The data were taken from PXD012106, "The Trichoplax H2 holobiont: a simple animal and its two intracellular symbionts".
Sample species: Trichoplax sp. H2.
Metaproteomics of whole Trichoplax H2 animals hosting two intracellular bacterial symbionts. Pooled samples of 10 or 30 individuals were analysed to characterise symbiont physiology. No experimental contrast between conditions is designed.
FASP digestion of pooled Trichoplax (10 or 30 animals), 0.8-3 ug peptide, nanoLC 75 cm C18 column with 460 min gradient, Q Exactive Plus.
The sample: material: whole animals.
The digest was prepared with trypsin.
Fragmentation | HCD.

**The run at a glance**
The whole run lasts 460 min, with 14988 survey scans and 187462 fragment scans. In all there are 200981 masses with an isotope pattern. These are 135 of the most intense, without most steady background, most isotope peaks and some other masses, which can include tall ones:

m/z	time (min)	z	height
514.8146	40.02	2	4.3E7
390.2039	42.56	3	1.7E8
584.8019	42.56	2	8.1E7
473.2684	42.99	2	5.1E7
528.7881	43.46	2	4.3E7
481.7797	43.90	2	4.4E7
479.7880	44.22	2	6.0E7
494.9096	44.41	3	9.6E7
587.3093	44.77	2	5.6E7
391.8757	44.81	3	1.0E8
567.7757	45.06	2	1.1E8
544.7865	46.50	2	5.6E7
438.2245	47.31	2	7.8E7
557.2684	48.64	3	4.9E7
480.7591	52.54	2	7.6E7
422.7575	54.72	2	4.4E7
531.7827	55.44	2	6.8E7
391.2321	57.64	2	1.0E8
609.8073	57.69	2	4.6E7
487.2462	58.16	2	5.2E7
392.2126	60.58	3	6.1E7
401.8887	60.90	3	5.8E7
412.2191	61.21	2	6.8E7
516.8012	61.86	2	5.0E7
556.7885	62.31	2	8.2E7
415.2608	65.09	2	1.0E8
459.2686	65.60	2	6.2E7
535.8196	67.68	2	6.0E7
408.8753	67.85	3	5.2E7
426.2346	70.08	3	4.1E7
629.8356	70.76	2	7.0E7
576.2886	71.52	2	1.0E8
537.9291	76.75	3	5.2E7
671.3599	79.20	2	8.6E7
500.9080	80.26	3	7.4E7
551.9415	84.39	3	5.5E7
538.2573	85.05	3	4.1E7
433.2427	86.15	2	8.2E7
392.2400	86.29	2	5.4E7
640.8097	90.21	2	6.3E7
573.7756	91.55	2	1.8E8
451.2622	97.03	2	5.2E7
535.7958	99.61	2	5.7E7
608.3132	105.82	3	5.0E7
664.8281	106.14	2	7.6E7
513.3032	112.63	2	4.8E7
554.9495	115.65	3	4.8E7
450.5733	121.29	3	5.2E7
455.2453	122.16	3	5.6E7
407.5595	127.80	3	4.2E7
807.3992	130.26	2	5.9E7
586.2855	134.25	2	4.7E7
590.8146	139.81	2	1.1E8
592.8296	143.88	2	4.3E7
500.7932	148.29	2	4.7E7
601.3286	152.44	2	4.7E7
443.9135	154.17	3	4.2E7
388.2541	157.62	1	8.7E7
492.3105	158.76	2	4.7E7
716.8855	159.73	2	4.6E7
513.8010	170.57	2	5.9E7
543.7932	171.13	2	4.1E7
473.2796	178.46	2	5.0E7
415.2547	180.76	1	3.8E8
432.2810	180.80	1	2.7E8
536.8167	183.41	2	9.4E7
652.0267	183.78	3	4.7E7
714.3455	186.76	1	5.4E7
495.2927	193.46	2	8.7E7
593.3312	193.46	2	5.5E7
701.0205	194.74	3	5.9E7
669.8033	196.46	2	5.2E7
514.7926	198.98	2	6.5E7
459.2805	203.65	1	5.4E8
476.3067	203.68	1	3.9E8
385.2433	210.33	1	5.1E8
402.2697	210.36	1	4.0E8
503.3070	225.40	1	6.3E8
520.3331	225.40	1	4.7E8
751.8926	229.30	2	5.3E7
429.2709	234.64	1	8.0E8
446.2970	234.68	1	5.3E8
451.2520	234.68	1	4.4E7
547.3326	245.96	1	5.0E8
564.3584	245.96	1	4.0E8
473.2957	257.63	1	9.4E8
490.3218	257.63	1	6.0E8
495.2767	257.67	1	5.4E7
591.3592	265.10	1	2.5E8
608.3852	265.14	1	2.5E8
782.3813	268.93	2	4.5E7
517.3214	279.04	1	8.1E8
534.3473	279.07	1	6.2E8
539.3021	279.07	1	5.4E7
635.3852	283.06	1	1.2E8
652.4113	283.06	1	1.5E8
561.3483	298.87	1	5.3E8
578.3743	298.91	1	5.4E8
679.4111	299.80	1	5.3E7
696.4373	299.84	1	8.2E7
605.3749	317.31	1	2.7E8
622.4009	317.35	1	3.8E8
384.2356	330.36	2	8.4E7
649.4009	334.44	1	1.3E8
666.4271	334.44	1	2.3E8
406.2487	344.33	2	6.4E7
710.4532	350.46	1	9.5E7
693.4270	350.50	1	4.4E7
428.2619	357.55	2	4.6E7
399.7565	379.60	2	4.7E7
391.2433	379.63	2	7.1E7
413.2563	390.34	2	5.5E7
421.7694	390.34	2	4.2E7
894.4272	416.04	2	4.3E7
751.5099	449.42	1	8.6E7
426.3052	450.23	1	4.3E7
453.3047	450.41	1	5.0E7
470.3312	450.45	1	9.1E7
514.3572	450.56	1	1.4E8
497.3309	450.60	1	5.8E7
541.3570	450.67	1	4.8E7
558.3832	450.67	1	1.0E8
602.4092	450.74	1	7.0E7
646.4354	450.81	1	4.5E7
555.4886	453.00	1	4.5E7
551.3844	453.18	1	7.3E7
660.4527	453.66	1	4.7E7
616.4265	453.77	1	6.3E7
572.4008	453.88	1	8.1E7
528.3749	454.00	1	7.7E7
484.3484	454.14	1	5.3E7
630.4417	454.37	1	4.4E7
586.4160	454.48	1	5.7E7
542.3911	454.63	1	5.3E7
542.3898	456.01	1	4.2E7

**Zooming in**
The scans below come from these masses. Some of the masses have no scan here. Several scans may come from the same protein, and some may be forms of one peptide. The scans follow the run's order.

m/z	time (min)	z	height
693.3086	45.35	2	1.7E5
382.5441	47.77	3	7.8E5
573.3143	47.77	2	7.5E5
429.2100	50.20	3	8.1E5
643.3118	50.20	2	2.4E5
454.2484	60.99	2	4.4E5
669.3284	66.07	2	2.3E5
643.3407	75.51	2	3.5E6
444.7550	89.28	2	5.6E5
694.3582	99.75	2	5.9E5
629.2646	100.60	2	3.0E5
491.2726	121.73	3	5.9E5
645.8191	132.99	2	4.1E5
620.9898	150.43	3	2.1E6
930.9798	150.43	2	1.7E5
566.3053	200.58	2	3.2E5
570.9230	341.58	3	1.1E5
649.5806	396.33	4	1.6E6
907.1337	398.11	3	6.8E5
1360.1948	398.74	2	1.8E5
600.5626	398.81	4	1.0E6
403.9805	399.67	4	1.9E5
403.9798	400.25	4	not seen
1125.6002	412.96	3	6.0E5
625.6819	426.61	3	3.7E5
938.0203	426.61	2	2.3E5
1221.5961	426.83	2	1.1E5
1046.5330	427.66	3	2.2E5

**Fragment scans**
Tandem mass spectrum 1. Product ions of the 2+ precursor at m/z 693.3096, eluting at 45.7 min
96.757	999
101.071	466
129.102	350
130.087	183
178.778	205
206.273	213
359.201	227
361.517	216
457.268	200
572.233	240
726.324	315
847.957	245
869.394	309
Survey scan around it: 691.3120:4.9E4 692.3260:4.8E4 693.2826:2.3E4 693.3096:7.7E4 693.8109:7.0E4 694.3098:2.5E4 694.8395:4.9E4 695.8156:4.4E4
Best match: KYLEEC(+57.02)C(+57.02)LDR
Probability: 60%
Other possibilities: none
Source protein: PH domain-containing protein (TRIADDRAFT_61339, B3SAQ2, Trichoplax adhaerens), if the peptide is right
Matched peaks: none made

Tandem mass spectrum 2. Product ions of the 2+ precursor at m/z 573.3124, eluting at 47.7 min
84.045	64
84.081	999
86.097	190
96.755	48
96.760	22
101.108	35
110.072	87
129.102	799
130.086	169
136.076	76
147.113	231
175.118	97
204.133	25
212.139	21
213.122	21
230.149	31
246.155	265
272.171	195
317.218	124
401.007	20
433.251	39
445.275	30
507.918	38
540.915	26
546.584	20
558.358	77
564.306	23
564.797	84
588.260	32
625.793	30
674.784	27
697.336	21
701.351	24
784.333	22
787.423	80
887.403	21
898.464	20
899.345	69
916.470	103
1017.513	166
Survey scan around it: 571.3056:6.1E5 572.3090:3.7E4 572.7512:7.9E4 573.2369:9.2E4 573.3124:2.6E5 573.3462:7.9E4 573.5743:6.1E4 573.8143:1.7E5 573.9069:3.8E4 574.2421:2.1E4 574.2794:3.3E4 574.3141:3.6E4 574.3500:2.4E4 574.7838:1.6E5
Best match: KTENDIQGLK
Probability: 99%
Other possibilities: none
Source protein: PH domain-containing protein (TRIADDRAFT_61339, B3SAQ2, Trichoplax adhaerens)
Matched peaks:
84.045	64	immonium E-H2O
84.081	999	immonium K-NH3
86.097	190	immonium L/I
96.755	48	n/a
96.760	22	n/a
101.108	35	a(1)
110.072	87	n/a
129.102	799	y(1)-H2O
130.086	169	y(1)-NH3
136.076	76	n/a
147.113	231	y(1)
175.118	97	n/a
204.133	25	n/a
212.139	21	b(2)-H2O
213.122	21	b(2)-NH3
230.149	31	b(2)
246.155	265	n/a
272.171	195	n/a
317.218	124	y(3)
401.007	20	n/a
433.251	39	n/a
445.275	30	y(4)
507.918	38	n/a
540.915	26	n/a
546.584	20	n/a
558.358	77	y(5)
564.306	23	p-H2O(2+)
564.797	84	p-NH3(2+)
588.260	32	b(5)
625.793	30	n/a
674.784	27	n/a
697.336	21	n/a
701.351	24	b(6)
784.333	22	n/a
787.423	80	y(7)
887.403	21	n/a
898.464	20	y(8)-H2O
899.345	69	n/a
916.470	103	y(8)
1017.513	166	y(9)

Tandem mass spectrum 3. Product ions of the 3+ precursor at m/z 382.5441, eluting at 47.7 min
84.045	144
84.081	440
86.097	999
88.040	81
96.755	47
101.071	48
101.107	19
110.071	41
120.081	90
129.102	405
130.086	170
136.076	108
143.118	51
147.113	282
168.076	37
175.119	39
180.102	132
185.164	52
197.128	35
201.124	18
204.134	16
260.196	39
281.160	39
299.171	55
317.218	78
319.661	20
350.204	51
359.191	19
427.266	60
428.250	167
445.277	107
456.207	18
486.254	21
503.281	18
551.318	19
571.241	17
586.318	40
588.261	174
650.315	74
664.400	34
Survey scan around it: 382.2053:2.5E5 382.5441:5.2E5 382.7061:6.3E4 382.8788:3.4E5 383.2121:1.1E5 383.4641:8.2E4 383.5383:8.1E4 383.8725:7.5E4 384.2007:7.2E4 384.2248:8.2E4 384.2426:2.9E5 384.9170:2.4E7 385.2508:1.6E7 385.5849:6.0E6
The same neutral mass as scan 2, in a different charge state and at about the same time. Recurring here: scan 2's b(5), y(1), y(3) and y(4).
Best match: KTENDIQGLK
Probability: 99%
Other possibilities: none
Source protein: PH domain-containing protein (TRIADDRAFT_61339, B3SAQ2, Trichoplax adhaerens)
Matched peaks:
84.045	144	immonium E-H2O
84.081	440	immonium K-NH3
86.097	999	immonium L/I
88.040	81	immonium D
96.755	47	n/a
101.071	48	immonium Q
101.107	19	a(1)
110.071	41	n/a
120.081	90	n/a
129.102	405	y(1)-H2O
130.086	170	y(1)-NH3
136.076	108	n/a
143.118	51	n/a
147.113	282	y(1)
168.076	37	n/a
175.119	39	n/a
180.102	132	b(3)(2+)
185.164	52	n/a
197.128	35	n/a
201.124	18	n/a
204.134	16	n/a
260.196	39	y(2)
281.160	39	n/a
299.171	55	int. IQG
317.218	78	y(3)
319.661	20	n/a
350.204	51	n/a
359.191	19	b(3)
427.266	60	y(4)-H2O
428.250	167	y(4)-NH3
445.277	107	y(4)
456.207	18	b(4)-NH3
486.254	21	n/a
503.281	18	n/a
551.318	19	n/a
571.241	17	b(5)-NH3
586.318	40	n/a
588.261	174	b(5)
650.315	74	n/a
664.400	34	n/a

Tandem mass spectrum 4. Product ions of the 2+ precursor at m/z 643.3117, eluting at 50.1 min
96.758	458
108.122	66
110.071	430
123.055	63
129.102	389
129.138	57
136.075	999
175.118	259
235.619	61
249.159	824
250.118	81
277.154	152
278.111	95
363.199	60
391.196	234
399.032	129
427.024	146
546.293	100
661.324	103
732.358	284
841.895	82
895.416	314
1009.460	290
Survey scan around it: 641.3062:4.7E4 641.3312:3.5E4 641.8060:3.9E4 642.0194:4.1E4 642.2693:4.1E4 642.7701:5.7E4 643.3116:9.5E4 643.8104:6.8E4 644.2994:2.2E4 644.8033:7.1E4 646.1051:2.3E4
Best match: LYNYADDQKR
Probability: 99%
Other possibilities: none
Source protein: PH domain-containing protein (TRIADDRAFT_61339, B3SAQ2, Trichoplax adhaerens)
Matched peaks:
96.758	458	n/a
108.122	66	n/a
110.071	430	n/a
123.055	63	n/a
129.102	389	n/a
129.138	57	n/a
136.075	999	immonium Y
175.118	259	y(1)
235.619	61	n/a
249.159	824	a(2)
250.118	81	int. YN-CO
277.154	152	b(2)
278.111	95	int. YN
363.199	60	a(3)
391.196	234	b(3)
399.032	129	n/a
427.024	146	n/a
546.293	100	y(4)
661.324	103	y(5)
732.358	284	y(6)
841.895	82	n/a
895.416	314	y(7)
1009.460	290	y(8)

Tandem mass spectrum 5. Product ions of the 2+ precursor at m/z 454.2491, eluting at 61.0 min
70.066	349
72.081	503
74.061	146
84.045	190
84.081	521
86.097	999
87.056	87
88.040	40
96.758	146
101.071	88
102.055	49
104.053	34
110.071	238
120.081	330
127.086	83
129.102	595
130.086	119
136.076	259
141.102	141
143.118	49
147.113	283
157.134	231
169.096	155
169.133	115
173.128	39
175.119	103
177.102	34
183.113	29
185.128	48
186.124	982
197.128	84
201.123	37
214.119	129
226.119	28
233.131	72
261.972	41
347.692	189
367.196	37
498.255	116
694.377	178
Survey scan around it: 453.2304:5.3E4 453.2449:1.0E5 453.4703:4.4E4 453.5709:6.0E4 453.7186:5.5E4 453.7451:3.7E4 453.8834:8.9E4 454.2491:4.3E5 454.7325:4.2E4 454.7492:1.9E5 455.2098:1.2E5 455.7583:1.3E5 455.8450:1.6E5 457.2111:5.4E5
Best match: NVPVTSYK
Probability: 40%
Other possibilities: none
Source protein: Kinesin-like protein (TRIADDRAFT_23272, B3RQU7, Trichoplax adhaerens), if the peptide is right
Matched peaks:
70.066	349	immonium P
72.081	503	immonium V
74.061	146	immonium T
84.045	190	n/a
84.081	521	immonium K-NH3
86.097	999	n/a
87.056	87	a(1)
88.040	40	n/a
96.758	146	n/a
101.071	88	n/a
102.055	49	n/a
104.053	34	n/a
110.071	238	n/a
120.081	330	n/a
127.086	83	n/a
129.102	595	y(1)-H2O
130.086	119	y(1)-NH3
136.076	259	immonium Y
141.102	141	n/a
143.118	49	n/a
147.113	283	y(1)
157.134	231	n/a
169.096	155	n/a
169.133	115	int. VP-CO
173.128	39	int. VT-CO
175.119	103	n/a
177.102	34	n/a
183.113	29	int. VT-H2O
185.128	48	n/a
186.124	982	a(2)
197.128	84	int. VP
201.123	37	int. VT
214.119	129	b(2)
226.119	28	n/a
233.131	72	n/a
261.972	41	n/a
347.692	189	y(6)(2+)
367.196	37	n/a
498.255	116	y(4)
694.377	178	y(6)

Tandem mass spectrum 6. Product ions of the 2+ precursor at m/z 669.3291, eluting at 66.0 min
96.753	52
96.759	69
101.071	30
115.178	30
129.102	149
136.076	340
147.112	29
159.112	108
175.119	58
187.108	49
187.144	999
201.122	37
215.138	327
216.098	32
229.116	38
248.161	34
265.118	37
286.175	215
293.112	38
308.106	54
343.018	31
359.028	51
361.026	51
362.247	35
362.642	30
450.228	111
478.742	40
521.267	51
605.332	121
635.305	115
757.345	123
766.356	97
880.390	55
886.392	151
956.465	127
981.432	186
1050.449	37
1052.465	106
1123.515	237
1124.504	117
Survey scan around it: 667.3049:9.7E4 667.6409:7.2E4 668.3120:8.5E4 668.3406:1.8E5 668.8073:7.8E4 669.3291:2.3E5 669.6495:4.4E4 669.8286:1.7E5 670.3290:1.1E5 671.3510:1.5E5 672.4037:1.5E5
Best match: TIAATNMNATSSR
Probability: 99%
Other possibilities: none
Source protein: Kinesin-like protein (TRIADDRAFT_23272, B3RQU7, Trichoplax adhaerens)
Matched peaks:
96.753	52	n/a
96.759	69	n/a
101.071	30	n/a
115.178	30	n/a
129.102	149	n/a
136.076	340	n/a
147.112	29	n/a
159.112	108	n/a
175.119	58	y(1)
187.108	49	n/a
187.144	999	a(2)
201.122	37	n/a
215.138	327	b(2)
216.098	32	int. TN
229.116	38	n/a
248.161	34	n/a
265.118	37	n/a
286.175	215	b(3)
293.112	38	n/a
308.106	54	n/a
343.018	31	n/a
359.028	51	n/a
361.026	51	n/a
362.247	35	n/a
362.642	30	n/a
450.228	111	y(4)
478.742	40	n/a
521.267	51	y(5)
605.332	121	n/a
635.305	115	y(6)
757.345	123	n/a
766.356	97	y(7)
880.390	55	y(8)
886.392	151	n/a
956.465	127	n/a
981.432	186	y(9)
1050.449	37	n/a
1052.465	106	y(10)
1123.515	237	y(11)
1124.504	117	n/a

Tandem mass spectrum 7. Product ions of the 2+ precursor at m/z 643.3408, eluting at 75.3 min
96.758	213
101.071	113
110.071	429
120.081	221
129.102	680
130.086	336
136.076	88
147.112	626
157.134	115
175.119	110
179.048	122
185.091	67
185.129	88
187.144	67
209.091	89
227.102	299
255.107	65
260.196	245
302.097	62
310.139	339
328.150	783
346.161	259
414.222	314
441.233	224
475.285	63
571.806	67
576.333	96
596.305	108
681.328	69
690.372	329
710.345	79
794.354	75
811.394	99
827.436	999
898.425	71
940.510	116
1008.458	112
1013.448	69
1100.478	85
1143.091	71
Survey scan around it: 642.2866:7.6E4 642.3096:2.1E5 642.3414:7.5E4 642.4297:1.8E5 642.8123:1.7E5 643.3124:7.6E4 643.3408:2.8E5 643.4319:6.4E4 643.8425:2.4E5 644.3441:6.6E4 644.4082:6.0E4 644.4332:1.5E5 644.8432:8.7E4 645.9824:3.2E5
Best match: (+42.01)-TTTIHNTSQLK
Probability: 99%
Other possibilities: none
Source protein: PH domain-containing protein (TRIADDRAFT_61339, B3SAQ2, Trichoplax adhaerens)
Matched peaks:
96.758	213	n/a
101.071	113	immonium Q
110.071	429	immonium H
120.081	221	n/a
129.102	680	y(1)-H2O
130.086	336	y(1)-NH3
136.076	88	n/a
147.112	626	y(1)
157.134	115	n/a
175.119	110	n/a
179.048	122	n/a
185.091	67	n/a
185.129	88	n/a
187.144	67	n/a
209.091	89	n/a
227.102	299	b(2)-H2O
255.107	65	n/a
260.196	245	y(2)
302.097	62	n/a
310.139	339	n/a
328.150	783	b(3)-H2O
346.161	259	b(3)
414.222	314	y(7)(2+)
441.233	224	b(4)-H2O
475.285	63	y(4)
571.806	67	y(10)(2+)
576.333	96	y(5)
596.305	108	b(5)
681.328	69	n/a
690.372	329	y(6)
710.345	79	b(6)
794.354	75	n/a
811.394	99	b(7)
827.436	999	y(7)
898.425	71	b(8)
940.510	116	y(8)
1008.458	112	n/a
1013.448	69	n/a
1100.478	85	n/a
1143.091	71	n/a

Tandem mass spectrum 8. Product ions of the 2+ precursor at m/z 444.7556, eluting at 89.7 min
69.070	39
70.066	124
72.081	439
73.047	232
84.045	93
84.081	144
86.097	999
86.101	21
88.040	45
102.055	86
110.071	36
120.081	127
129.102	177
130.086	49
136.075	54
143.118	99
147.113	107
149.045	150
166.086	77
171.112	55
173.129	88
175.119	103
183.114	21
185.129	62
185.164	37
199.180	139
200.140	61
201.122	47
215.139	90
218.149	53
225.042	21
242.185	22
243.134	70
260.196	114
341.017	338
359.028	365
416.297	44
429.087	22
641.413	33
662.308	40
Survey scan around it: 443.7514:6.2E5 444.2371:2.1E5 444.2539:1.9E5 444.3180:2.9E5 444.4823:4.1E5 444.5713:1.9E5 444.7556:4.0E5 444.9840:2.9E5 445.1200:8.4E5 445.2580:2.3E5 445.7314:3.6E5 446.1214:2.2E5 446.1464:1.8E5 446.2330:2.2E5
Best match: unidentified

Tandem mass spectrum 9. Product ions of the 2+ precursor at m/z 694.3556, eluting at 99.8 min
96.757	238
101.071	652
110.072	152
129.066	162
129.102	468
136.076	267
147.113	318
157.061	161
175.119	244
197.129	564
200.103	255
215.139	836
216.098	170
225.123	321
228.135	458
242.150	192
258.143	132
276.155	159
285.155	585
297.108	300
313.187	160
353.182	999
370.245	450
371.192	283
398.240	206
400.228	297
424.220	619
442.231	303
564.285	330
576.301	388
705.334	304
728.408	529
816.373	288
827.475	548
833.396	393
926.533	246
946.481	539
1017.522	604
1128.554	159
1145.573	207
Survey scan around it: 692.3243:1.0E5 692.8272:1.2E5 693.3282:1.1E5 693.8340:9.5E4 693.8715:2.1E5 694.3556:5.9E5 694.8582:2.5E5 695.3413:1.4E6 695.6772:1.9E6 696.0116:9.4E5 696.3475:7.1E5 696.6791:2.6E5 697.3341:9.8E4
Best match: EIQALQESNVEK
Probability: 99%
Other possibilities: none
Source protein: PH domain-containing protein (TRIADDRAFT_61339, B3SAQ2, Trichoplax adhaerens)
Matched peaks:
96.757	238	n/a
101.071	652	immonium Q
110.072	152	n/a
129.066	162	n/a
129.102	468	y(1)-H2O
136.076	267	n/a
147.113	318	y(1)
157.061	161	n/a
175.119	244	n/a
197.129	564	n/a
200.103	255	int. QA
215.139	836	a(2)
216.098	170	n/a
225.123	321	b(2)-H2O
228.135	458	n/a
242.150	192	int. IQ
258.143	132	y(2)-H2O
276.155	159	y(2)
285.155	585	n/a
297.108	300	n/a
313.187	160	int. IQA
353.182	999	b(3)-H2O
370.245	450	n/a
371.192	283	b(3)
398.240	206	n/a
400.228	297	n/a
424.220	619	b(4)-H2O
442.231	303	b(4)
564.285	330	y(10)-H2O(2+)
576.301	388	y(5)
705.334	304	y(6)
728.408	529	n/a
816.373	288	y(7)-NH3
827.475	548	n/a
833.396	393	y(7)
926.533	246	n/a
946.481	539	y(8)
1017.522	604	y(9)
1128.554	159	y(10)-NH3
1145.573	207	y(10)

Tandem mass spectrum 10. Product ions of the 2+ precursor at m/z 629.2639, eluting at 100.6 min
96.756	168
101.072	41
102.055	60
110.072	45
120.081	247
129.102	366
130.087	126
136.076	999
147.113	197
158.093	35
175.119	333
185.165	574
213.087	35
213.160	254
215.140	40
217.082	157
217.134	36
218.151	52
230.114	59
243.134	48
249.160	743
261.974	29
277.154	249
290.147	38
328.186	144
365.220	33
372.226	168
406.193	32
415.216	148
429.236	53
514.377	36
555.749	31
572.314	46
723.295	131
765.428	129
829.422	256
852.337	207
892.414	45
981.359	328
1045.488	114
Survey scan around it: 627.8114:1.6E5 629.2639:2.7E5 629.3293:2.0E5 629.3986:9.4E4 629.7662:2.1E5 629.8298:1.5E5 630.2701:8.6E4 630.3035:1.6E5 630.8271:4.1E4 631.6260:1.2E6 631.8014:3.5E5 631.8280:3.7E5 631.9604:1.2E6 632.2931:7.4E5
Best match: YLEEC(+57.02)C(+57.02)LDR
Probability: 99%
Other possibilities: none
Source protein: PH domain-containing protein (TRIADDRAFT_61339, B3SAQ2, Trichoplax adhaerens)
Matched peaks:
96.756	168	n/a
101.072	41	n/a
102.055	60	immonium E
110.072	45	n/a
120.081	247	n/a
129.102	366	n/a
130.087	126	n/a
136.076	999	immonium Y
147.113	197	n/a
158.093	35	y(1)-NH3
175.119	333	y(1)
185.165	574	n/a
213.087	35	n/a
213.160	254	n/a
215.140	40	int. LE-CO
217.082	157	n/a
217.134	36	n/a
218.151	52	n/a
230.114	59	n/a
243.134	48	int. LE
249.160	743	a(2)
261.974	29	n/a
277.154	249	b(2)
290.147	38	y(2)
328.186	144	n/a
365.220	33	n/a
372.226	168	n/a
406.193	32	b(3)
415.216	148	n/a
429.236	53	n/a
514.377	36	n/a
555.749	31	n/a
572.314	46	n/a
723.295	131	y(5)
765.428	129	n/a
829.422	256	n/a
852.337	207	y(6)
892.414	45	n/a
981.359	328	y(7)
1045.488	114	n/a
Apparently also in the isolation window: IVDTPM(+15.99)VNPGAK/2 at m/z 629.33, with y(1) 147.113, b(2) 213.160, y(2) 218.151, b(3) 328.186, y(4) 372.226, b(4) 429.236, y(8) 829.422

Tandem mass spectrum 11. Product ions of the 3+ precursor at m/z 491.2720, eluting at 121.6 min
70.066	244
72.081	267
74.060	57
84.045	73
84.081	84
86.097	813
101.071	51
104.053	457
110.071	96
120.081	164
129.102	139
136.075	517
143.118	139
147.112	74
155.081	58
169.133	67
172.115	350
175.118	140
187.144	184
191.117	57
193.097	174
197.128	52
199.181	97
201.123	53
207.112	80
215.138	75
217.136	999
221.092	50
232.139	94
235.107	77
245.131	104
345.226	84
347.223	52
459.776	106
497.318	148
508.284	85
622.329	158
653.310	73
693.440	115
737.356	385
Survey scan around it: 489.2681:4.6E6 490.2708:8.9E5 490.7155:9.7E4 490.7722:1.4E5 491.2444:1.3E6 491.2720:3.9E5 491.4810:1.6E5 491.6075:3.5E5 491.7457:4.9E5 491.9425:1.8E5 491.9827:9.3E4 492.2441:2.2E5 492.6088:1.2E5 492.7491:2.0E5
Best match: GYYAVGPAPVPKPR
Probability: 90%
Other possibilities: none
Source protein: PH domain-containing protein (TRIADDRAFT_61339, B3SAQ2, Trichoplax adhaerens)
Matched peaks:
70.066	244	immonium P
72.081	267	immonium V
74.060	57	n/a
84.045	73	n/a
84.081	84	immonium K-NH3
86.097	813	n/a
101.071	51	n/a
104.053	457	n/a
110.071	96	n/a
120.081	164	n/a
129.102	139	n/a
136.075	517	immonium Y
143.118	139	n/a
147.112	74	n/a
155.081	58	n/a
169.133	67	n/a
172.115	350	n/a
175.118	140	y(1)
187.144	184	n/a
191.117	57	n/a
193.097	174	a(2)
197.128	52	n/a
199.181	97	n/a
201.123	53	n/a
207.112	80	n/a
215.138	75	n/a
217.136	999	n/a
221.092	50	b(2)
232.139	94	n/a
235.107	77	n/a
245.131	104	n/a
345.226	84	n/a
347.223	52	y(6)(2+)
459.776	106	y(9)(2+)
497.318	148	y(4)
508.284	85	n/a
622.329	158	n/a
653.310	73	n/a
693.440	115	y(6)
737.356	385	n/a
Apparently also in the isolation window: MIDNYLGR/2 at m/z 491.24, with y(2) 232.139, b(2) 245.131, y(3) 345.226, y(4) 508.284, y(5) 622.329, y(6) 737.356

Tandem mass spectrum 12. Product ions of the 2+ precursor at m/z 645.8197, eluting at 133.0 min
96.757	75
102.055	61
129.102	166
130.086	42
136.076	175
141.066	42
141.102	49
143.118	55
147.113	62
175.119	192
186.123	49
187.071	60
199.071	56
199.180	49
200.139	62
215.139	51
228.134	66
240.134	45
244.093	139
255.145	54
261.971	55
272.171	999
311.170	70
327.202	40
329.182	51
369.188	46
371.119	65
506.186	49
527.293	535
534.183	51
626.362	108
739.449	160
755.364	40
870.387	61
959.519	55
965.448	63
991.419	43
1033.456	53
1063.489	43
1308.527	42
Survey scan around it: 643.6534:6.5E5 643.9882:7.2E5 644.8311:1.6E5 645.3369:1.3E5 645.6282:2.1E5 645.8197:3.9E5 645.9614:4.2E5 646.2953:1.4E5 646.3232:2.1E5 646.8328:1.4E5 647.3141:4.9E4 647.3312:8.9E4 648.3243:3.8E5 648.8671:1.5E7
Best match: ESDGYLVPASPR
Probability: 99%
Other possibilities: none
Source protein: Kinesin-like protein (TRIADDRAFT_23272, B3RQU7, Trichoplax adhaerens)
Matched peaks:
96.757	75	n/a
102.055	61	a(1)
129.102	166	n/a
130.086	42	n/a
136.076	175	immonium Y
141.066	42	n/a
141.102	49	n/a
143.118	55	n/a
147.113	62	n/a
175.119	192	y(1)
186.123	49	n/a
187.071	60	n/a
199.071	56	b(2)-H2O
199.180	49	n/a
200.139	62	n/a
215.139	51	n/a
228.134	66	n/a
240.134	45	n/a
244.093	139	n/a
255.145	54	y(2)-NH3
261.971	55	n/a
272.171	999	y(2)
311.170	70	n/a
327.202	40	n/a
329.182	51	n/a
369.188	46	n/a
371.119	65	b(4)-H2O
506.186	49	n/a
527.293	535	y(5)
534.183	51	b(5)-H2O
626.362	108	y(6)
739.449	160	y(7)
755.364	40	n/a
870.387	61	n/a
959.519	55	n/a
965.448	63	n/a
991.419	43	n/a
1033.456	53	n/a
1063.489	43	n/a
1308.527	42	n/a

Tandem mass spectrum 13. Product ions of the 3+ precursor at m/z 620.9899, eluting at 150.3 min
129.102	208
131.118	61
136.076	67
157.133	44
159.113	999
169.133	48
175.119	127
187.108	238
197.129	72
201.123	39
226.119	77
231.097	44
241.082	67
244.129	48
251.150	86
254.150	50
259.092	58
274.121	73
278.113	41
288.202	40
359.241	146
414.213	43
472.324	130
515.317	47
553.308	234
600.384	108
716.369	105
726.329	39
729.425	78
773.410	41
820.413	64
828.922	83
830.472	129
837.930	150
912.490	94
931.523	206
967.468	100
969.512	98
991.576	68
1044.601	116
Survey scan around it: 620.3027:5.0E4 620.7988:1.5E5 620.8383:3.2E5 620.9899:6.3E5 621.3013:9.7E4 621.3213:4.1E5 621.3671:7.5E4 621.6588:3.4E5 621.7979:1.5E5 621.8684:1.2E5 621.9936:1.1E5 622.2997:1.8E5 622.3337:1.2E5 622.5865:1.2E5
Best match: SVEEEDKLTTEQLAIR
Probability: 99%
Other possibilities: none
Source protein: 26S proteasome non-ATPase regulatory subunit 14 (TRIADDRAFT_32120, B3SA12, Trichoplax adhaerens)
Matched peaks:
129.102	208	n/a
131.118	61	n/a
136.076	67	n/a
157.133	44	n/a
159.113	999	a(2)
169.133	48	n/a
175.119	127	y(1)
187.108	238	b(2)
197.129	72	n/a
201.123	39	n/a
226.119	77	n/a
231.097	44	int. TE
241.082	67	int. EE-H2O
244.129	48	int. DK
251.150	86	n/a
254.150	50	n/a
259.092	58	int. EE
274.121	73	n/a
278.113	41	n/a
288.202	40	y(2)
359.241	146	y(3)
414.213	43	n/a
472.324	130	y(4)
515.317	47	n/a
553.308	234	n/a
600.384	108	y(5)
716.369	105	n/a
726.329	39	n/a
729.425	78	y(6)
773.410	41	y(13)(2+)
820.413	64	n/a
828.922	83	y(14)-H2O(2+)
830.472	129	y(7)
837.930	150	y(14)(2+)
912.490	94	n/a
931.523	206	y(8)
967.468	100	n/a
969.512	98	n/a
991.576	68	n/a
1044.601	116	y(9)
Apparently also in the isolation window: SALGPVYPPSPR/2 at m/z 620.84, with y(5) 553.308, y(6) 716.369, y(8) 912.490, y(9) 969.512

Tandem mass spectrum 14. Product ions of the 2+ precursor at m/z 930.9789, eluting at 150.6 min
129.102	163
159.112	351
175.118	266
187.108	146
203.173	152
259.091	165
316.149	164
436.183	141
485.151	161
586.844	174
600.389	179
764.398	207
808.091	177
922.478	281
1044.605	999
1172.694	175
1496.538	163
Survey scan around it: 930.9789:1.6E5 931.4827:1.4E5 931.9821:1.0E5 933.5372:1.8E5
Same neutral mass as scan 13, at another charge and at about the same time. The peaks in common include scan 13's b(2), y(1), y(5) and y(9).
Best match: SVEEEDKLTTEQLAIR
Probability: 90%
Other possibilities: none
Source protein: 26S proteasome non-ATPase regulatory subunit 14 (TRIADDRAFT_32120, B3SA12, Trichoplax adhaerens)
Matched peaks:
129.102	163	n/a
159.112	351	a(2)
175.118	266	y(1)
187.108	146	b(2)
203.173	152	n/a
259.091	165	int. EE
316.149	164	b(3)
436.183	141	n/a
485.151	161	n/a
586.844	174	y(10)(2+)
600.389	179	y(5)
764.398	207	y(13)-H2O(2+)
808.091	177	n/a
922.478	281	p-NH3(2+)
1044.605	999	y(9)
1172.694	175	y(10)
1496.538	163	n/a

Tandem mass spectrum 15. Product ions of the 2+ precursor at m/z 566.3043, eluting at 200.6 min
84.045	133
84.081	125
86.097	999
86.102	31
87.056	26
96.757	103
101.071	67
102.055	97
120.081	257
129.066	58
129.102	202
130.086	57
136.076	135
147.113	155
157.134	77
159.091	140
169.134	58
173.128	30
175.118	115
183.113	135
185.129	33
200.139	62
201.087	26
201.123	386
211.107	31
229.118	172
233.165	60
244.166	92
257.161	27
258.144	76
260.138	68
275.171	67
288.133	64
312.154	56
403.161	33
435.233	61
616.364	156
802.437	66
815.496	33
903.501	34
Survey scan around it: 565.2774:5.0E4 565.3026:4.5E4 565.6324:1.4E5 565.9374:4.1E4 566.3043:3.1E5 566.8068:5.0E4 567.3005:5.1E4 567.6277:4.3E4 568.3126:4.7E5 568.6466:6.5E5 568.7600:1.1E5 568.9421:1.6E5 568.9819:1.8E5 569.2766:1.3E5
Best match: EVTWDLIQK
Probability: 99%
Other possibilities: none
Source protein: Kinesin-like protein (TRIADDRAFT_23272, B3RQU7, Trichoplax adhaerens)
Matched peaks:
84.045	133	immonium E-H2O
84.081	125	immonium K-NH3
86.097	999	immonium L/I
86.102	31	n/a
87.056	26	n/a
96.757	103	n/a
101.071	67	immonium Q
102.055	97	a(1)
120.081	257	n/a
129.066	58	n/a
129.102	202	y(1)-H2O
130.086	57	y(1)-NH3
136.076	135	n/a
147.113	155	y(1)
157.134	77	n/a
159.091	140	immonium W
169.134	58	n/a
173.128	30	n/a
175.118	115	n/a
183.113	135	n/a
185.129	33	n/a
200.139	62	n/a
201.087	26	n/a
201.123	386	a(2)
211.107	31	b(2)-H2O
229.118	172	b(2)
233.165	60	n/a
244.166	92	n/a
257.161	27	y(2)-H2O
258.144	76	y(2)-NH3
260.138	68	int. TW-CO
275.171	67	y(2)
288.133	64	int. TW
312.154	56	b(3)-H2O
403.161	33	int. TWD
435.233	61	n/a
616.364	156	y(5)
802.437	66	y(6)
815.496	33	n/a
903.501	34	y(7)

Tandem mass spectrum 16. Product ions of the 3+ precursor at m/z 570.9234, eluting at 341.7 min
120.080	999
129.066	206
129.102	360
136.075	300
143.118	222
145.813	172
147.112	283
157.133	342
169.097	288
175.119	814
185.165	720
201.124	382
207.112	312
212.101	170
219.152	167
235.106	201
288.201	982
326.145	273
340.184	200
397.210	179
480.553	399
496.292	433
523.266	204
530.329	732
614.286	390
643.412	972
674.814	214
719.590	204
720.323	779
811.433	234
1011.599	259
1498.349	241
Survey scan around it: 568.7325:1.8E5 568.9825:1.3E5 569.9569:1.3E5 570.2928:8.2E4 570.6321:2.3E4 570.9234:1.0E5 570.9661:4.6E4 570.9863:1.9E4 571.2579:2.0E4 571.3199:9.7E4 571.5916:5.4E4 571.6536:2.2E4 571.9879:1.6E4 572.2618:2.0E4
Best match: no peptide assigned

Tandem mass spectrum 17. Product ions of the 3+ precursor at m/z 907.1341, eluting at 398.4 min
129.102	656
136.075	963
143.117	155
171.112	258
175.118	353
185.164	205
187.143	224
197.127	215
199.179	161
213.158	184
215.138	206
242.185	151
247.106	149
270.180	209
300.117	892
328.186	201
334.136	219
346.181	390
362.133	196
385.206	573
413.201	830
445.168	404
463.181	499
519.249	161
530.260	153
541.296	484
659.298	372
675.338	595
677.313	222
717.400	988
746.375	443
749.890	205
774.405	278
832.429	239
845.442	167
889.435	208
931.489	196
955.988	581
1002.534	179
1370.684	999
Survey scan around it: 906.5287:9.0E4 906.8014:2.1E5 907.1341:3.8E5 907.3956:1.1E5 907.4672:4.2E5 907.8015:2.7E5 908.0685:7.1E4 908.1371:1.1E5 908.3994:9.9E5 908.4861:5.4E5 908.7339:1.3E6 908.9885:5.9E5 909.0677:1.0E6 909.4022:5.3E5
Best match: VIDVFAMPQSGTGVSVEAVDPVFQAR
Probability: 90%
Other possibilities: none
Source protein: 26S proteasome non-ATPase regulatory subunit 14 (TRIADDRAFT_32120, B3SA12, Trichoplax adhaerens)
Matched peaks:
129.102	656	n/a
136.075	963	n/a
143.117	155	n/a
171.112	258	n/a
175.118	353	y(1)
185.164	205	a(2)
187.143	224	n/a
197.127	215	n/a
199.179	161	n/a
213.158	184	b(2)
215.138	206	n/a
242.185	151	n/a
247.106	149	n/a
270.180	209	n/a
300.117	892	n/a
328.186	201	b(3)
334.136	219	n/a
346.181	390	n/a
362.133	196	n/a
385.206	573	n/a
413.201	830	n/a
445.168	404	n/a
463.181	499	n/a
519.249	161	n/a
530.260	153	n/a
541.296	484	n/a
659.298	372	n/a
675.338	595	n/a
677.313	222	n/a
717.400	988	y(6)
746.375	443	n/a
749.890	205	n/a
774.405	278	n/a
832.429	239	y(7)
845.442	167	n/a
889.435	208	n/a
931.489	196	y(8)
955.988	581	n/a
1002.534	179	y(9)
1370.684	999	n/a
Apparently also in the isolation window: ESYTITIPSDLKPGDLVDVTLDNGR/3 at m/z 906.80, with y(3) 346.181, y(6) 675.338, y(7) 774.405, y(8) 889.435, y(13) 1370.684

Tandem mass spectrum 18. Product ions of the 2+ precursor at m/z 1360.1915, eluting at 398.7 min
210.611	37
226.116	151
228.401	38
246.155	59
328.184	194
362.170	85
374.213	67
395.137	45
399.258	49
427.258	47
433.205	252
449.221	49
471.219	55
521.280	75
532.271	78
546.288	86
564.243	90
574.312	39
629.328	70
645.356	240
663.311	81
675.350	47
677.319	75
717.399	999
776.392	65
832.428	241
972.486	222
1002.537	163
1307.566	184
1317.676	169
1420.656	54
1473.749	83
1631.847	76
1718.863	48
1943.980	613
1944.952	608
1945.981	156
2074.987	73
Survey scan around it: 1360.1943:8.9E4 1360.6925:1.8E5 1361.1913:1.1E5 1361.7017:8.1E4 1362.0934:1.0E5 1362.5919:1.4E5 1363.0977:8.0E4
Same neutral mass as scan 17, at another charge and at about the same time. The peaks in common include that scan's b(3), y(6), y(7) and y(9).
Best match: VIDVFAMPQSGTGVSVEAVDPVFQAR
Probability: 99%
Other possibilities: none
Source protein: 26S proteasome non-ATPase regulatory subunit 14 (TRIADDRAFT_32120, B3SA12, Trichoplax adhaerens)
Matched peaks:
210.611	37	n/a
226.116	151	int. PQ
228.401	38	n/a
246.155	59	y(2)
328.184	194	b(3)
362.170	85	int. DVF
374.213	67	y(3)
395.137	45	n/a
399.258	49	a(4)
427.258	47	b(4)
433.205	252	int. DVFA
449.221	49	int. VFAM
471.219	55	int. PQSGT
521.280	75	y(4)
532.271	78	n/a
546.288	86	n/a
564.243	90	n/a
574.312	39	b(5)
629.328	70	n/a
645.356	240	b(6)
663.311	81	n/a
675.350	47	n/a
677.319	75	n/a
717.399	999	y(6)
776.392	65	b(7)
832.428	241	y(7)
972.486	222	y(19)(2+)
1002.537	163	y(9)
1307.566	184	n/a
1317.676	169	y(12)
1420.656	54	n/a
1473.749	83	y(14)
1631.847	76	y(16)
1718.863	48	y(17)
1943.980	613	y(19)
1944.952	608	n/a
1945.981	156	n/a
2074.987	73	y(20)

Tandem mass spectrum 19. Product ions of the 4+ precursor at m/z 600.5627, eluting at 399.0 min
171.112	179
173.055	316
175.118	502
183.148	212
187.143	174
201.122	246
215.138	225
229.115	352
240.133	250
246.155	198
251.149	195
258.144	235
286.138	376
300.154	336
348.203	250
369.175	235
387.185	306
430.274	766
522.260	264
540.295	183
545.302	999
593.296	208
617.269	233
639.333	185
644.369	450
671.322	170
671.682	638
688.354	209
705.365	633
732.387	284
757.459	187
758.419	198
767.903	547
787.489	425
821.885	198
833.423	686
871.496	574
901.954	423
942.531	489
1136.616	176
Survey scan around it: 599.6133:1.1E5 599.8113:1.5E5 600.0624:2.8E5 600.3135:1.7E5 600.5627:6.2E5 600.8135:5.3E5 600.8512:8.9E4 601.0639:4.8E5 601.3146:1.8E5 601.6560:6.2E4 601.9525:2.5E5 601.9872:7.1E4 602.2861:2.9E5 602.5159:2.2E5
Best match: unassigned

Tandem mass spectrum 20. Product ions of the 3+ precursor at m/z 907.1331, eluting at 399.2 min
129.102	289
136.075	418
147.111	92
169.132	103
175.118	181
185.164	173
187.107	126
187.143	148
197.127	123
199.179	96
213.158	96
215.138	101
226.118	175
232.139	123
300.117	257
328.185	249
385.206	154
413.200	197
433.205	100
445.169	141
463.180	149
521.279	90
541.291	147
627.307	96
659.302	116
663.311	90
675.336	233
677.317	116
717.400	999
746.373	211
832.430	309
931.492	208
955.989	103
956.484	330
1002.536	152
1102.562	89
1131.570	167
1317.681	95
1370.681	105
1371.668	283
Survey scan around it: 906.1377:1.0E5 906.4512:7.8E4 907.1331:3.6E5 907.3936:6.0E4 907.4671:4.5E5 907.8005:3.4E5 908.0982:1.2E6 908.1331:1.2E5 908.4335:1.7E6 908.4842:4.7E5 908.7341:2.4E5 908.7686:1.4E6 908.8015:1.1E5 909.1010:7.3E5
The same precursor as scan 17. Shared peaks include that scan's b(2), b(3), y(1), y(6), y(7), y(8) and y(9).
Best match: VIDVFAMPQSGTGVSVEAVDPVFQAR
Probability: 90%
Other possibilities: none
Source protein: 26S proteasome non-ATPase regulatory subunit 14 (TRIADDRAFT_32120, B3SA12, Trichoplax adhaerens)
Matched peaks:
129.102	289	n/a
136.075	418	n/a
147.111	92	n/a
169.132	103	n/a
175.118	181	y(1)
185.164	173	a(2)
187.107	126	n/a
187.143	148	n/a
197.127	123	n/a
199.179	96	n/a
213.158	96	b(2)
215.138	101	n/a
226.118	175	n/a
232.139	123	n/a
300.117	257	n/a
328.185	249	b(3)
385.206	154	n/a
413.200	197	n/a
433.205	100	int. DVFA
445.169	141	n/a
463.180	149	n/a
521.279	90	y(4)
541.291	147	n/a
627.307	96	n/a
659.302	116	n/a
663.311	90	n/a
675.336	233	n/a
677.317	116	n/a
717.400	999	y(6)
746.373	211	n/a
832.430	309	y(7)
931.492	208	y(8)
955.989	103	n/a
956.484	330	n/a
1002.536	152	y(9)
1102.562	89	n/a
1131.570	167	y(10)
1317.681	95	y(12)
1370.681	105	n/a
1371.668	283	n/a

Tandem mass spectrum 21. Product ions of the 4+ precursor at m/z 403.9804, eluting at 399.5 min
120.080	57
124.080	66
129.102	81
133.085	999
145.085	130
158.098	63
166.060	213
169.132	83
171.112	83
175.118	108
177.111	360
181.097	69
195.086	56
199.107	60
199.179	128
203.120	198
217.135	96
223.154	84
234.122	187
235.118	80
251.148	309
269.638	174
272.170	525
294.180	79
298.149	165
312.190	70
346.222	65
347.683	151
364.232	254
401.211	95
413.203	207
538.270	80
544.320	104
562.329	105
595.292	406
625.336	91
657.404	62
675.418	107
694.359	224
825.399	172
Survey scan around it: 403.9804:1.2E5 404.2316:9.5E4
Best match: LIHPTLIMVGHEPR
Probability: 98%
Other possibilities: none
Source protein: 26S proteasome non-ATPase regulatory subunit 14 (TRIADDRAFT_32120, B3SA12, Trichoplax adhaerens)
Matched peaks:
120.080	57	n/a
124.080	66	n/a
129.102	81	n/a
133.085	999	n/a
145.085	130	n/a
158.098	63	n/a
166.060	213	n/a
169.132	83	n/a
171.112	83	int. PT-CO
175.118	108	y(1)
177.111	360	n/a
181.097	69	int. PT-H2O
195.086	56	int. GH
199.107	60	int. PT
199.179	128	a(2)
203.120	198	n/a
217.135	96	n/a
223.154	84	int. IH-CO
234.122	187	n/a
235.118	80	int. HP
251.148	309	int. IH
269.638	174	y(4)(2+)
272.170	525	y(2)
294.180	79	int. PTL-H2O
298.149	165	y(5)(2+)
312.190	70	int. PTL
346.222	65	b(3)-H2O
347.683	151	y(6)(2+)
364.232	254	b(3)
401.211	95	y(3)
413.203	207	y(7)(2+)
538.270	80	y(4)
544.320	104	b(5)-H2O
562.329	105	b(5)
595.292	406	y(5)
625.336	91	y(11)(2+)
657.404	62	b(6)-H2O
675.418	107	b(6)
694.359	224	y(6)
825.399	172	y(7)

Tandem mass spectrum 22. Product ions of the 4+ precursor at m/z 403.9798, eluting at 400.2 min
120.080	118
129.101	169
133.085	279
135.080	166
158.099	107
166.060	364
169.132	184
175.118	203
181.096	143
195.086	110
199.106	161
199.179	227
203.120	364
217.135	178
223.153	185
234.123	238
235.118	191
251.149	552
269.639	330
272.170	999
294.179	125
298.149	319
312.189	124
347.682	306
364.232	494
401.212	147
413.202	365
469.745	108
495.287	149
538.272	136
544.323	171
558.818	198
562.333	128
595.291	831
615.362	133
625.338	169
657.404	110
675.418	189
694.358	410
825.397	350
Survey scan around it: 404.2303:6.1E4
The same precursor as scan 21. Recurring here: scan 21's y(4)(2+), y(5), y(5)(2+), y(6), y(6)(2+), y(7), y(7)(2+) and y(11)(2+).
Best match: LIHPTLIMVGHEPR
Probability: 95%
Other possibilities: none
Source protein: 26S proteasome non-ATPase regulatory subunit 14 (TRIADDRAFT_32120, B3SA12, Trichoplax adhaerens)
Matched peaks:
120.080	118	n/a
129.101	169	n/a
133.085	279	n/a
135.080	166	n/a
158.099	107	n/a
166.060	364	n/a
169.132	184	n/a
175.118	203	y(1)
181.096	143	n/a
195.086	110	int. GH
199.106	161	y(5)(3+)
199.179	227	a(2)
203.120	364	n/a
217.135	178	n/a
223.153	185	int. IH-CO
234.123	238	n/a
235.118	191	int. HP
251.149	552	int. IH
269.639	330	y(4)(2+)
272.170	999	y(2)
294.179	125	int. PTL-H2O
298.149	319	y(5)(2+)
312.189	124	int. PTL
347.682	306	y(6)(2+)
364.232	494	b(3)
401.212	147	y(3)
413.202	365	y(7)(2+)
469.745	108	y(8)(2+)
495.287	149	n/a
538.272	136	y(4)
544.323	171	b(5)-H2O
558.818	198	n/a
562.333	128	b(5)
595.291	831	y(5)
615.362	133	n/a
625.338	169	y(11)(2+)
657.404	110	b(6)-H2O
675.418	189	b(6)
694.358	410	y(6)
825.397	350	y(7)

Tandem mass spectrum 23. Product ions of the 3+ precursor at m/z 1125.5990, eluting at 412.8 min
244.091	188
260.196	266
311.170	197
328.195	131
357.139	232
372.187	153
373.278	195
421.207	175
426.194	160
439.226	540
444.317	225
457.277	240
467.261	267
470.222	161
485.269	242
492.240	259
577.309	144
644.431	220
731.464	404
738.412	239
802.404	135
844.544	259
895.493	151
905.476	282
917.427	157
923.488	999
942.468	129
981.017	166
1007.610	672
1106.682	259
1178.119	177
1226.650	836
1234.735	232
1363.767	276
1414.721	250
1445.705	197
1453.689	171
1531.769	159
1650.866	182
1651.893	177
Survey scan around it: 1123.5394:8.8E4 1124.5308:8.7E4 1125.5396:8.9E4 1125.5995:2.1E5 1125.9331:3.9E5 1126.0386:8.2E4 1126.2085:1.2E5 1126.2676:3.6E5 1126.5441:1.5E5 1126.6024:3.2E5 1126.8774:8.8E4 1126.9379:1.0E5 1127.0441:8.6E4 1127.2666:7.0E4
Best match: LGSGGLPGVGQPPPEAPNVDTAEQVYISSLALLK
Probability: 99%
Other possibilities: none
Source protein: 26S proteasome non-ATPase regulatory subunit 14 (TRIADDRAFT_32120, B3SA12, Trichoplax adhaerens)
Matched peaks:
244.091	188	n/a
260.196	266	y(2)
311.170	197	int. PNV
328.195	131	n/a
357.139	232	n/a
372.187	153	b(5)
373.278	195	y(3)
421.207	175	int. PPPE
426.194	160	int. PNVD
439.226	540	int. PGVGQ
444.317	225	y(4)
457.277	240	a(6)
467.261	267	b(6)-H2O
470.222	161	n/a
485.269	242	b(6)
492.240	259	int. PPPEA
577.309	144	n/a
644.431	220	y(6)
731.464	404	y(7)
738.412	239	b(9)
802.404	135	n/a
844.544	259	y(8)
895.493	151	a(11)
905.476	282	b(11)-H2O
917.427	157	n/a
923.488	999	b(11)
942.468	129	n/a
981.017	166	y(18)(2+)
1007.610	672	y(9)
1106.682	259	y(10)
1178.119	177	y(22)(2+)
1226.650	836	y(23)(2+)
1234.735	232	y(11)
1363.767	276	y(12)
1414.721	250	b(16)
1445.705	197	n/a
1453.689	171	n/a
1531.769	159	n/a
1650.866	182	y(15)
1651.893	177	n/a

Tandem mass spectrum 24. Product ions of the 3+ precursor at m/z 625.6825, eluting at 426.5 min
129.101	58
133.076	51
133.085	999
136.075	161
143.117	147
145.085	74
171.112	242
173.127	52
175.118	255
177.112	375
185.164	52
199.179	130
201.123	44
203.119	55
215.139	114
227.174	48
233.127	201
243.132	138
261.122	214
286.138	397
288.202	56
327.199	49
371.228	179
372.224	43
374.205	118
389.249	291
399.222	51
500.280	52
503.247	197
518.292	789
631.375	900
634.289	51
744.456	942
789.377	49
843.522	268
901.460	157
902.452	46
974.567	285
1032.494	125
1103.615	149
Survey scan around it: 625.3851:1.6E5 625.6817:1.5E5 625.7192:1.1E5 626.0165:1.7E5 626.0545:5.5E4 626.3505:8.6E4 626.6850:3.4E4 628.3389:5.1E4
Best match: VADLPYLEMVILETLR
Probability: 99%
Other possibilities: none
Source protein: Cytochrome P450 (TRIADDRAFT_56214, B3RXH8, Trichoplax adhaerens)
Matched peaks:
129.101	58	n/a
133.076	51	n/a
133.085	999	n/a
136.075	161	immonium Y
143.117	147	a(2)
145.085	74	n/a
171.112	242	b(2)
173.127	52	n/a
175.118	255	y(1)
177.112	375	n/a
185.164	52	n/a
199.179	130	int. IL-CO
201.123	44	n/a
203.119	55	n/a
215.139	114	int. TL
227.174	48	int. IL
233.127	201	int. PY-CO
243.132	138	int. LE
261.122	214	int. PY
286.138	397	b(3)
288.202	56	y(2)
327.199	49	n/a
371.228	179	a(4)
372.224	43	y(3)-NH3
374.205	118	int. LPY
389.249	291	y(3)
399.222	51	b(4)
500.280	52	y(4)-H2O
503.247	197	int. PYLE
518.292	789	y(4)
631.375	900	y(5)
634.289	51	int. PYLEM
744.456	942	y(6)
789.377	49	n/a
843.522	268	y(7)
901.460	157	b(8)
902.452	46	n/a
974.567	285	y(8)
1032.494	125	b(9)
1103.615	149	y(9)

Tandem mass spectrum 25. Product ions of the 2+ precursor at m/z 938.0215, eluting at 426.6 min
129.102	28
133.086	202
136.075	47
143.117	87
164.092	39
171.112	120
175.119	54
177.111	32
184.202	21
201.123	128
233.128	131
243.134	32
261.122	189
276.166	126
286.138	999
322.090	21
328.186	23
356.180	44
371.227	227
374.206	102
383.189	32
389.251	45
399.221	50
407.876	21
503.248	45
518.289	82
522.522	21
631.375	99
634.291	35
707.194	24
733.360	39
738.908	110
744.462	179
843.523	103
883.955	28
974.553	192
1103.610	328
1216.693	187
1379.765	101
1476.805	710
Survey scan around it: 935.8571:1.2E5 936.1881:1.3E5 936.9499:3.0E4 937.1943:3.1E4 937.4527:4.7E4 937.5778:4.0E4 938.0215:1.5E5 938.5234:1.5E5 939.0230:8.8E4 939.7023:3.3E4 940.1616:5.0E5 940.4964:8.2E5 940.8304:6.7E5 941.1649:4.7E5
The same neutral mass as scan 24, in a different charge state and at about the same time. The peaks in common include scan 24's y(1), y(3), y(4), y(5), y(6), y(7), y(8) and y(9).
Best match: VADLPYLEMVILETLR
Probability: 99%
Other possibilities: none
Source protein: Cytochrome P450 (TRIADDRAFT_56214, B3RXH8, Trichoplax adhaerens)
Matched peaks:
129.102	28	n/a
133.086	202	n/a
136.075	47	immonium Y
143.117	87	a(2)
164.092	39	n/a
171.112	120	b(2)
175.119	54	y(1)
177.111	32	n/a
184.202	21	n/a
201.123	128	n/a
233.128	131	int. PY-CO
243.134	32	int. LE
261.122	189	int. PY
276.166	126	n/a
286.138	999	b(3)
322.090	21	n/a
328.186	23	n/a
356.180	44	n/a
371.227	227	a(4)
374.206	102	int. LPY
383.189	32	n/a
389.251	45	y(3)
399.221	50	b(4)
407.876	21	n/a
503.248	45	int. PYLE
518.289	82	y(4)
522.522	21	n/a
631.375	99	y(5)
634.291	35	int. PYLEM
707.194	24	n/a
733.360	39	int. PYLEMV
738.908	110	y(12)(2+)
744.462	179	y(6)
843.523	103	y(7)
883.955	28	n/a
974.553	192	y(8)
1103.610	328	y(9)
1216.693	187	y(10)
1379.765	101	y(11)
1476.805	710	y(12)

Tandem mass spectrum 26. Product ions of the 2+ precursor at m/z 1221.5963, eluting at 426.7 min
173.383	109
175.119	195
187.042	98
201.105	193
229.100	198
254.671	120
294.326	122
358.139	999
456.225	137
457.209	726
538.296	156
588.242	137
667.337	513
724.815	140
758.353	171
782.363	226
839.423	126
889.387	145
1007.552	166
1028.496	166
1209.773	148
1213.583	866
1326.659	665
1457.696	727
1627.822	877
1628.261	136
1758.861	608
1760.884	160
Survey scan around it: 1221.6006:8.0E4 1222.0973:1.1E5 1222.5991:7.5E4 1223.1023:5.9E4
Best match: AGVPMEVMGLMLGQFVDEYTVR
Probability: 99%
Other possibilities: none
Source protein: 26S proteasome non-ATPase regulatory subunit 14 (TRIADDRAFT_32120, B3SA12, Trichoplax adhaerens)
Matched peaks:
173.383	109	n/a
175.119	195	y(1)
187.042	98	n/a
201.105	193	int. PM-CO
229.100	198	int. PM
254.671	120	n/a
294.326	122	n/a
358.139	999	int. PME
456.225	137	b(5)
457.209	726	int. VPME
538.296	156	y(4)
588.242	137	n/a
667.337	513	y(5)
724.815	140	n/a
758.353	171	n/a
782.363	226	y(6)
839.423	126	n/a
889.387	145	n/a
1007.552	166	n/a
1028.496	166	y(8)
1209.773	148	n/a
1213.583	866	y(10)
1326.659	665	y(11)
1457.696	727	y(12)
1627.822	877	y(14)
1628.261	136	n/a
1758.861	608	y(15)
1760.884	160	n/a

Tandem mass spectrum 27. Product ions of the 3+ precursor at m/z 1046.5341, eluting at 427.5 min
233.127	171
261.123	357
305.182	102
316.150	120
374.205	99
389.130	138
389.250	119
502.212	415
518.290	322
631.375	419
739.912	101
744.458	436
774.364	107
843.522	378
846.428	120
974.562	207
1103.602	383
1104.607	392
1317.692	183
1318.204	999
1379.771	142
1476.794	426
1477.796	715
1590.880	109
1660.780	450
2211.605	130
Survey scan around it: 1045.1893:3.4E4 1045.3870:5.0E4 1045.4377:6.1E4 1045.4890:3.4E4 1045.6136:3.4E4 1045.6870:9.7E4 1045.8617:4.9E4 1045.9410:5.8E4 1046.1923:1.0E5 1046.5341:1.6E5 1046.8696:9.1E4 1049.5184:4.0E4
Best match: LSDADPLDYDRVADLPYLEMVILETLR via the M+2 peak
Probability: 90%
Other possibilities: none
Source protein: Cytochrome P450 (TRIADDRAFT_56214, B3RXH8, Trichoplax adhaerens)
Matched peaks:
233.127	171	int. PY-CO
261.123	357	int. PY
305.182	102	n/a
316.150	120	b(3)
374.205	99	int. LPY
389.130	138	int. SDAD
389.250	119	y(3)
502.212	415	b(5)
518.290	322	y(4)
631.375	419	y(5)
739.912	101	n/a
744.458	436	y(6)
774.364	107	n/a
843.522	378	y(7)
846.428	120	n/a
974.562	207	y(8)
1103.602	383	y(9)
1104.607	392	y(9) iso1
1317.692	183	y(22)(2+)
1318.204	999	y(22)(2+) iso1
1379.771	142	y(11)
1476.794	426	y(12)
1477.796	715	y(12) iso1
1590.880	109	n/a
1660.780	450	n/a
2211.605	130	n/a

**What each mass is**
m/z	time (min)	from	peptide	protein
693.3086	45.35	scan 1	KYLEEC(+57.02)C(+57.02)LDR (uncertain)	PH domain-containing protein (B3SAQ2), if the peptide is right
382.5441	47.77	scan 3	KTENDIQGLK	PH domain-containing protein (B3SAQ2)
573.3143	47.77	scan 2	KTENDIQGLK	PH domain-containing protein (B3SAQ2)
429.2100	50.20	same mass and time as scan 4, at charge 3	LYNYADDQKR	PH domain-containing protein (B3SAQ2)
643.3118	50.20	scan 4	LYNYADDQKR	PH domain-containing protein (B3SAQ2)
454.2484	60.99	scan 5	NVPVTSYK (only a guess)	Kinesin-like protein (B3RQU7), if the peptide is right
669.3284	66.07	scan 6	TIAATNMNATSSR	Kinesin-like protein (B3RQU7)
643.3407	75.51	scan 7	(+42.01)-TTTIHNTSQLK	PH domain-containing protein (B3SAQ2)
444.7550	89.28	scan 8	unlabelled	-
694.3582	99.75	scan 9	EIQALQESNVEK	PH domain-containing protein (B3SAQ2)
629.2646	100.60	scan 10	YLEEC(+57.02)C(+57.02)LDR	PH domain-containing protein (B3SAQ2)
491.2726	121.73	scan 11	GYYAVGPAPVPKPR	PH domain-containing protein (B3SAQ2)
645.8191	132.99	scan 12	ESDGYLVPASPR	Kinesin-like protein (B3RQU7)
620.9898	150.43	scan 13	SVEEEDKLTTEQLAIR	26S proteasome non-ATPase regulatory subunit 14 (B3SA12)
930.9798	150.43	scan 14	SVEEEDKLTTEQLAIR	26S proteasome non-ATPase regulatory subunit 14 (B3SA12)
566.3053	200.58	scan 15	EVTWDLIQK	Kinesin-like protein (B3RQU7)
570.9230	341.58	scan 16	unlabelled	-
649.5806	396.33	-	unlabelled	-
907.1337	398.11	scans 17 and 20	VIDVFAMPQSGTGVSVEAVDPVFQAR	26S proteasome non-ATPase regulatory subunit 14 (B3SA12)
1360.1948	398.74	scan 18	VIDVFAMPQSGTGVSVEAVDPVFQAR	26S proteasome non-ATPase regulatory subunit 14 (B3SA12)
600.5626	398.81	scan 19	unlabelled	-
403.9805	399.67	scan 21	LIHPTLIMVGHEPR	26S proteasome non-ATPase regulatory subunit 14 (B3SA12)
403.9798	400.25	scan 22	LIHPTLIMVGHEPR	26S proteasome non-ATPase regulatory subunit 14 (B3SA12)
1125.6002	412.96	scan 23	LGSGGLPGVGQPPPEAPNVDTAEQVYISSLALLK	26S proteasome non-ATPase regulatory subunit 14 (B3SA12)
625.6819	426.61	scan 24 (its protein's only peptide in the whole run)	VADLPYLEMVILETLR	Cytochrome P450 (B3RXH8) (rests on one peptide)
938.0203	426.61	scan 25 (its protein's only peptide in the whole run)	VADLPYLEMVILETLR	Cytochrome P450 (B3RXH8) (rests on one peptide)
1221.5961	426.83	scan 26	AGVPMEVMGLMLGQFVDEYTVR	26S proteasome non-ATPase regulatory subunit 14 (B3SA12)
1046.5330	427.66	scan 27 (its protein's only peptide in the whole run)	LSDADPLDYDRVADLPYLEMVILETLR via the M+2 peak	Cytochrome P450 (B3RXH8) (rests on one peptide)

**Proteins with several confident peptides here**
- Scans 2, 3, 4, 7, 9, 10 and 11: 6 peptides of PH domain-containing protein (TRIADDRAFT_61339, B3SAQ2, Trichoplax adhaerens). These scans cover residues 2-12, 63-72, 81-89, 408-419, 525-534 and 563-576 of its 586 residues. Scan 1 may belong here too.
- Scans 6, 12 and 15: 3 peptides of Kinesin-like protein (TRIADDRAFT_23272, B3RQU7, Trichoplax adhaerens). These scans cover residues 53-64, 206-218 and 548-556 of its 831 residues. Scan 5 may belong here too.
- Scans 13, 14, 17, 18, 20, 21, 22, 23 and 26: 5 peptides of 26S proteasome non-ATPase regulatory subunit 14 (TRIADDRAFT_32120, B3SA12, Trichoplax adhaerens). These scans cover residues 7-40, 47-94, 162-175 and 258-273 of its 309 residues.
- Scans 24, 25 and 27: 2 peptides of Cytochrome P450 (TRIADDRAFT_56214, B3RXH8, Trichoplax adhaerens). These scans cover residues 335-361 of its 492 residues.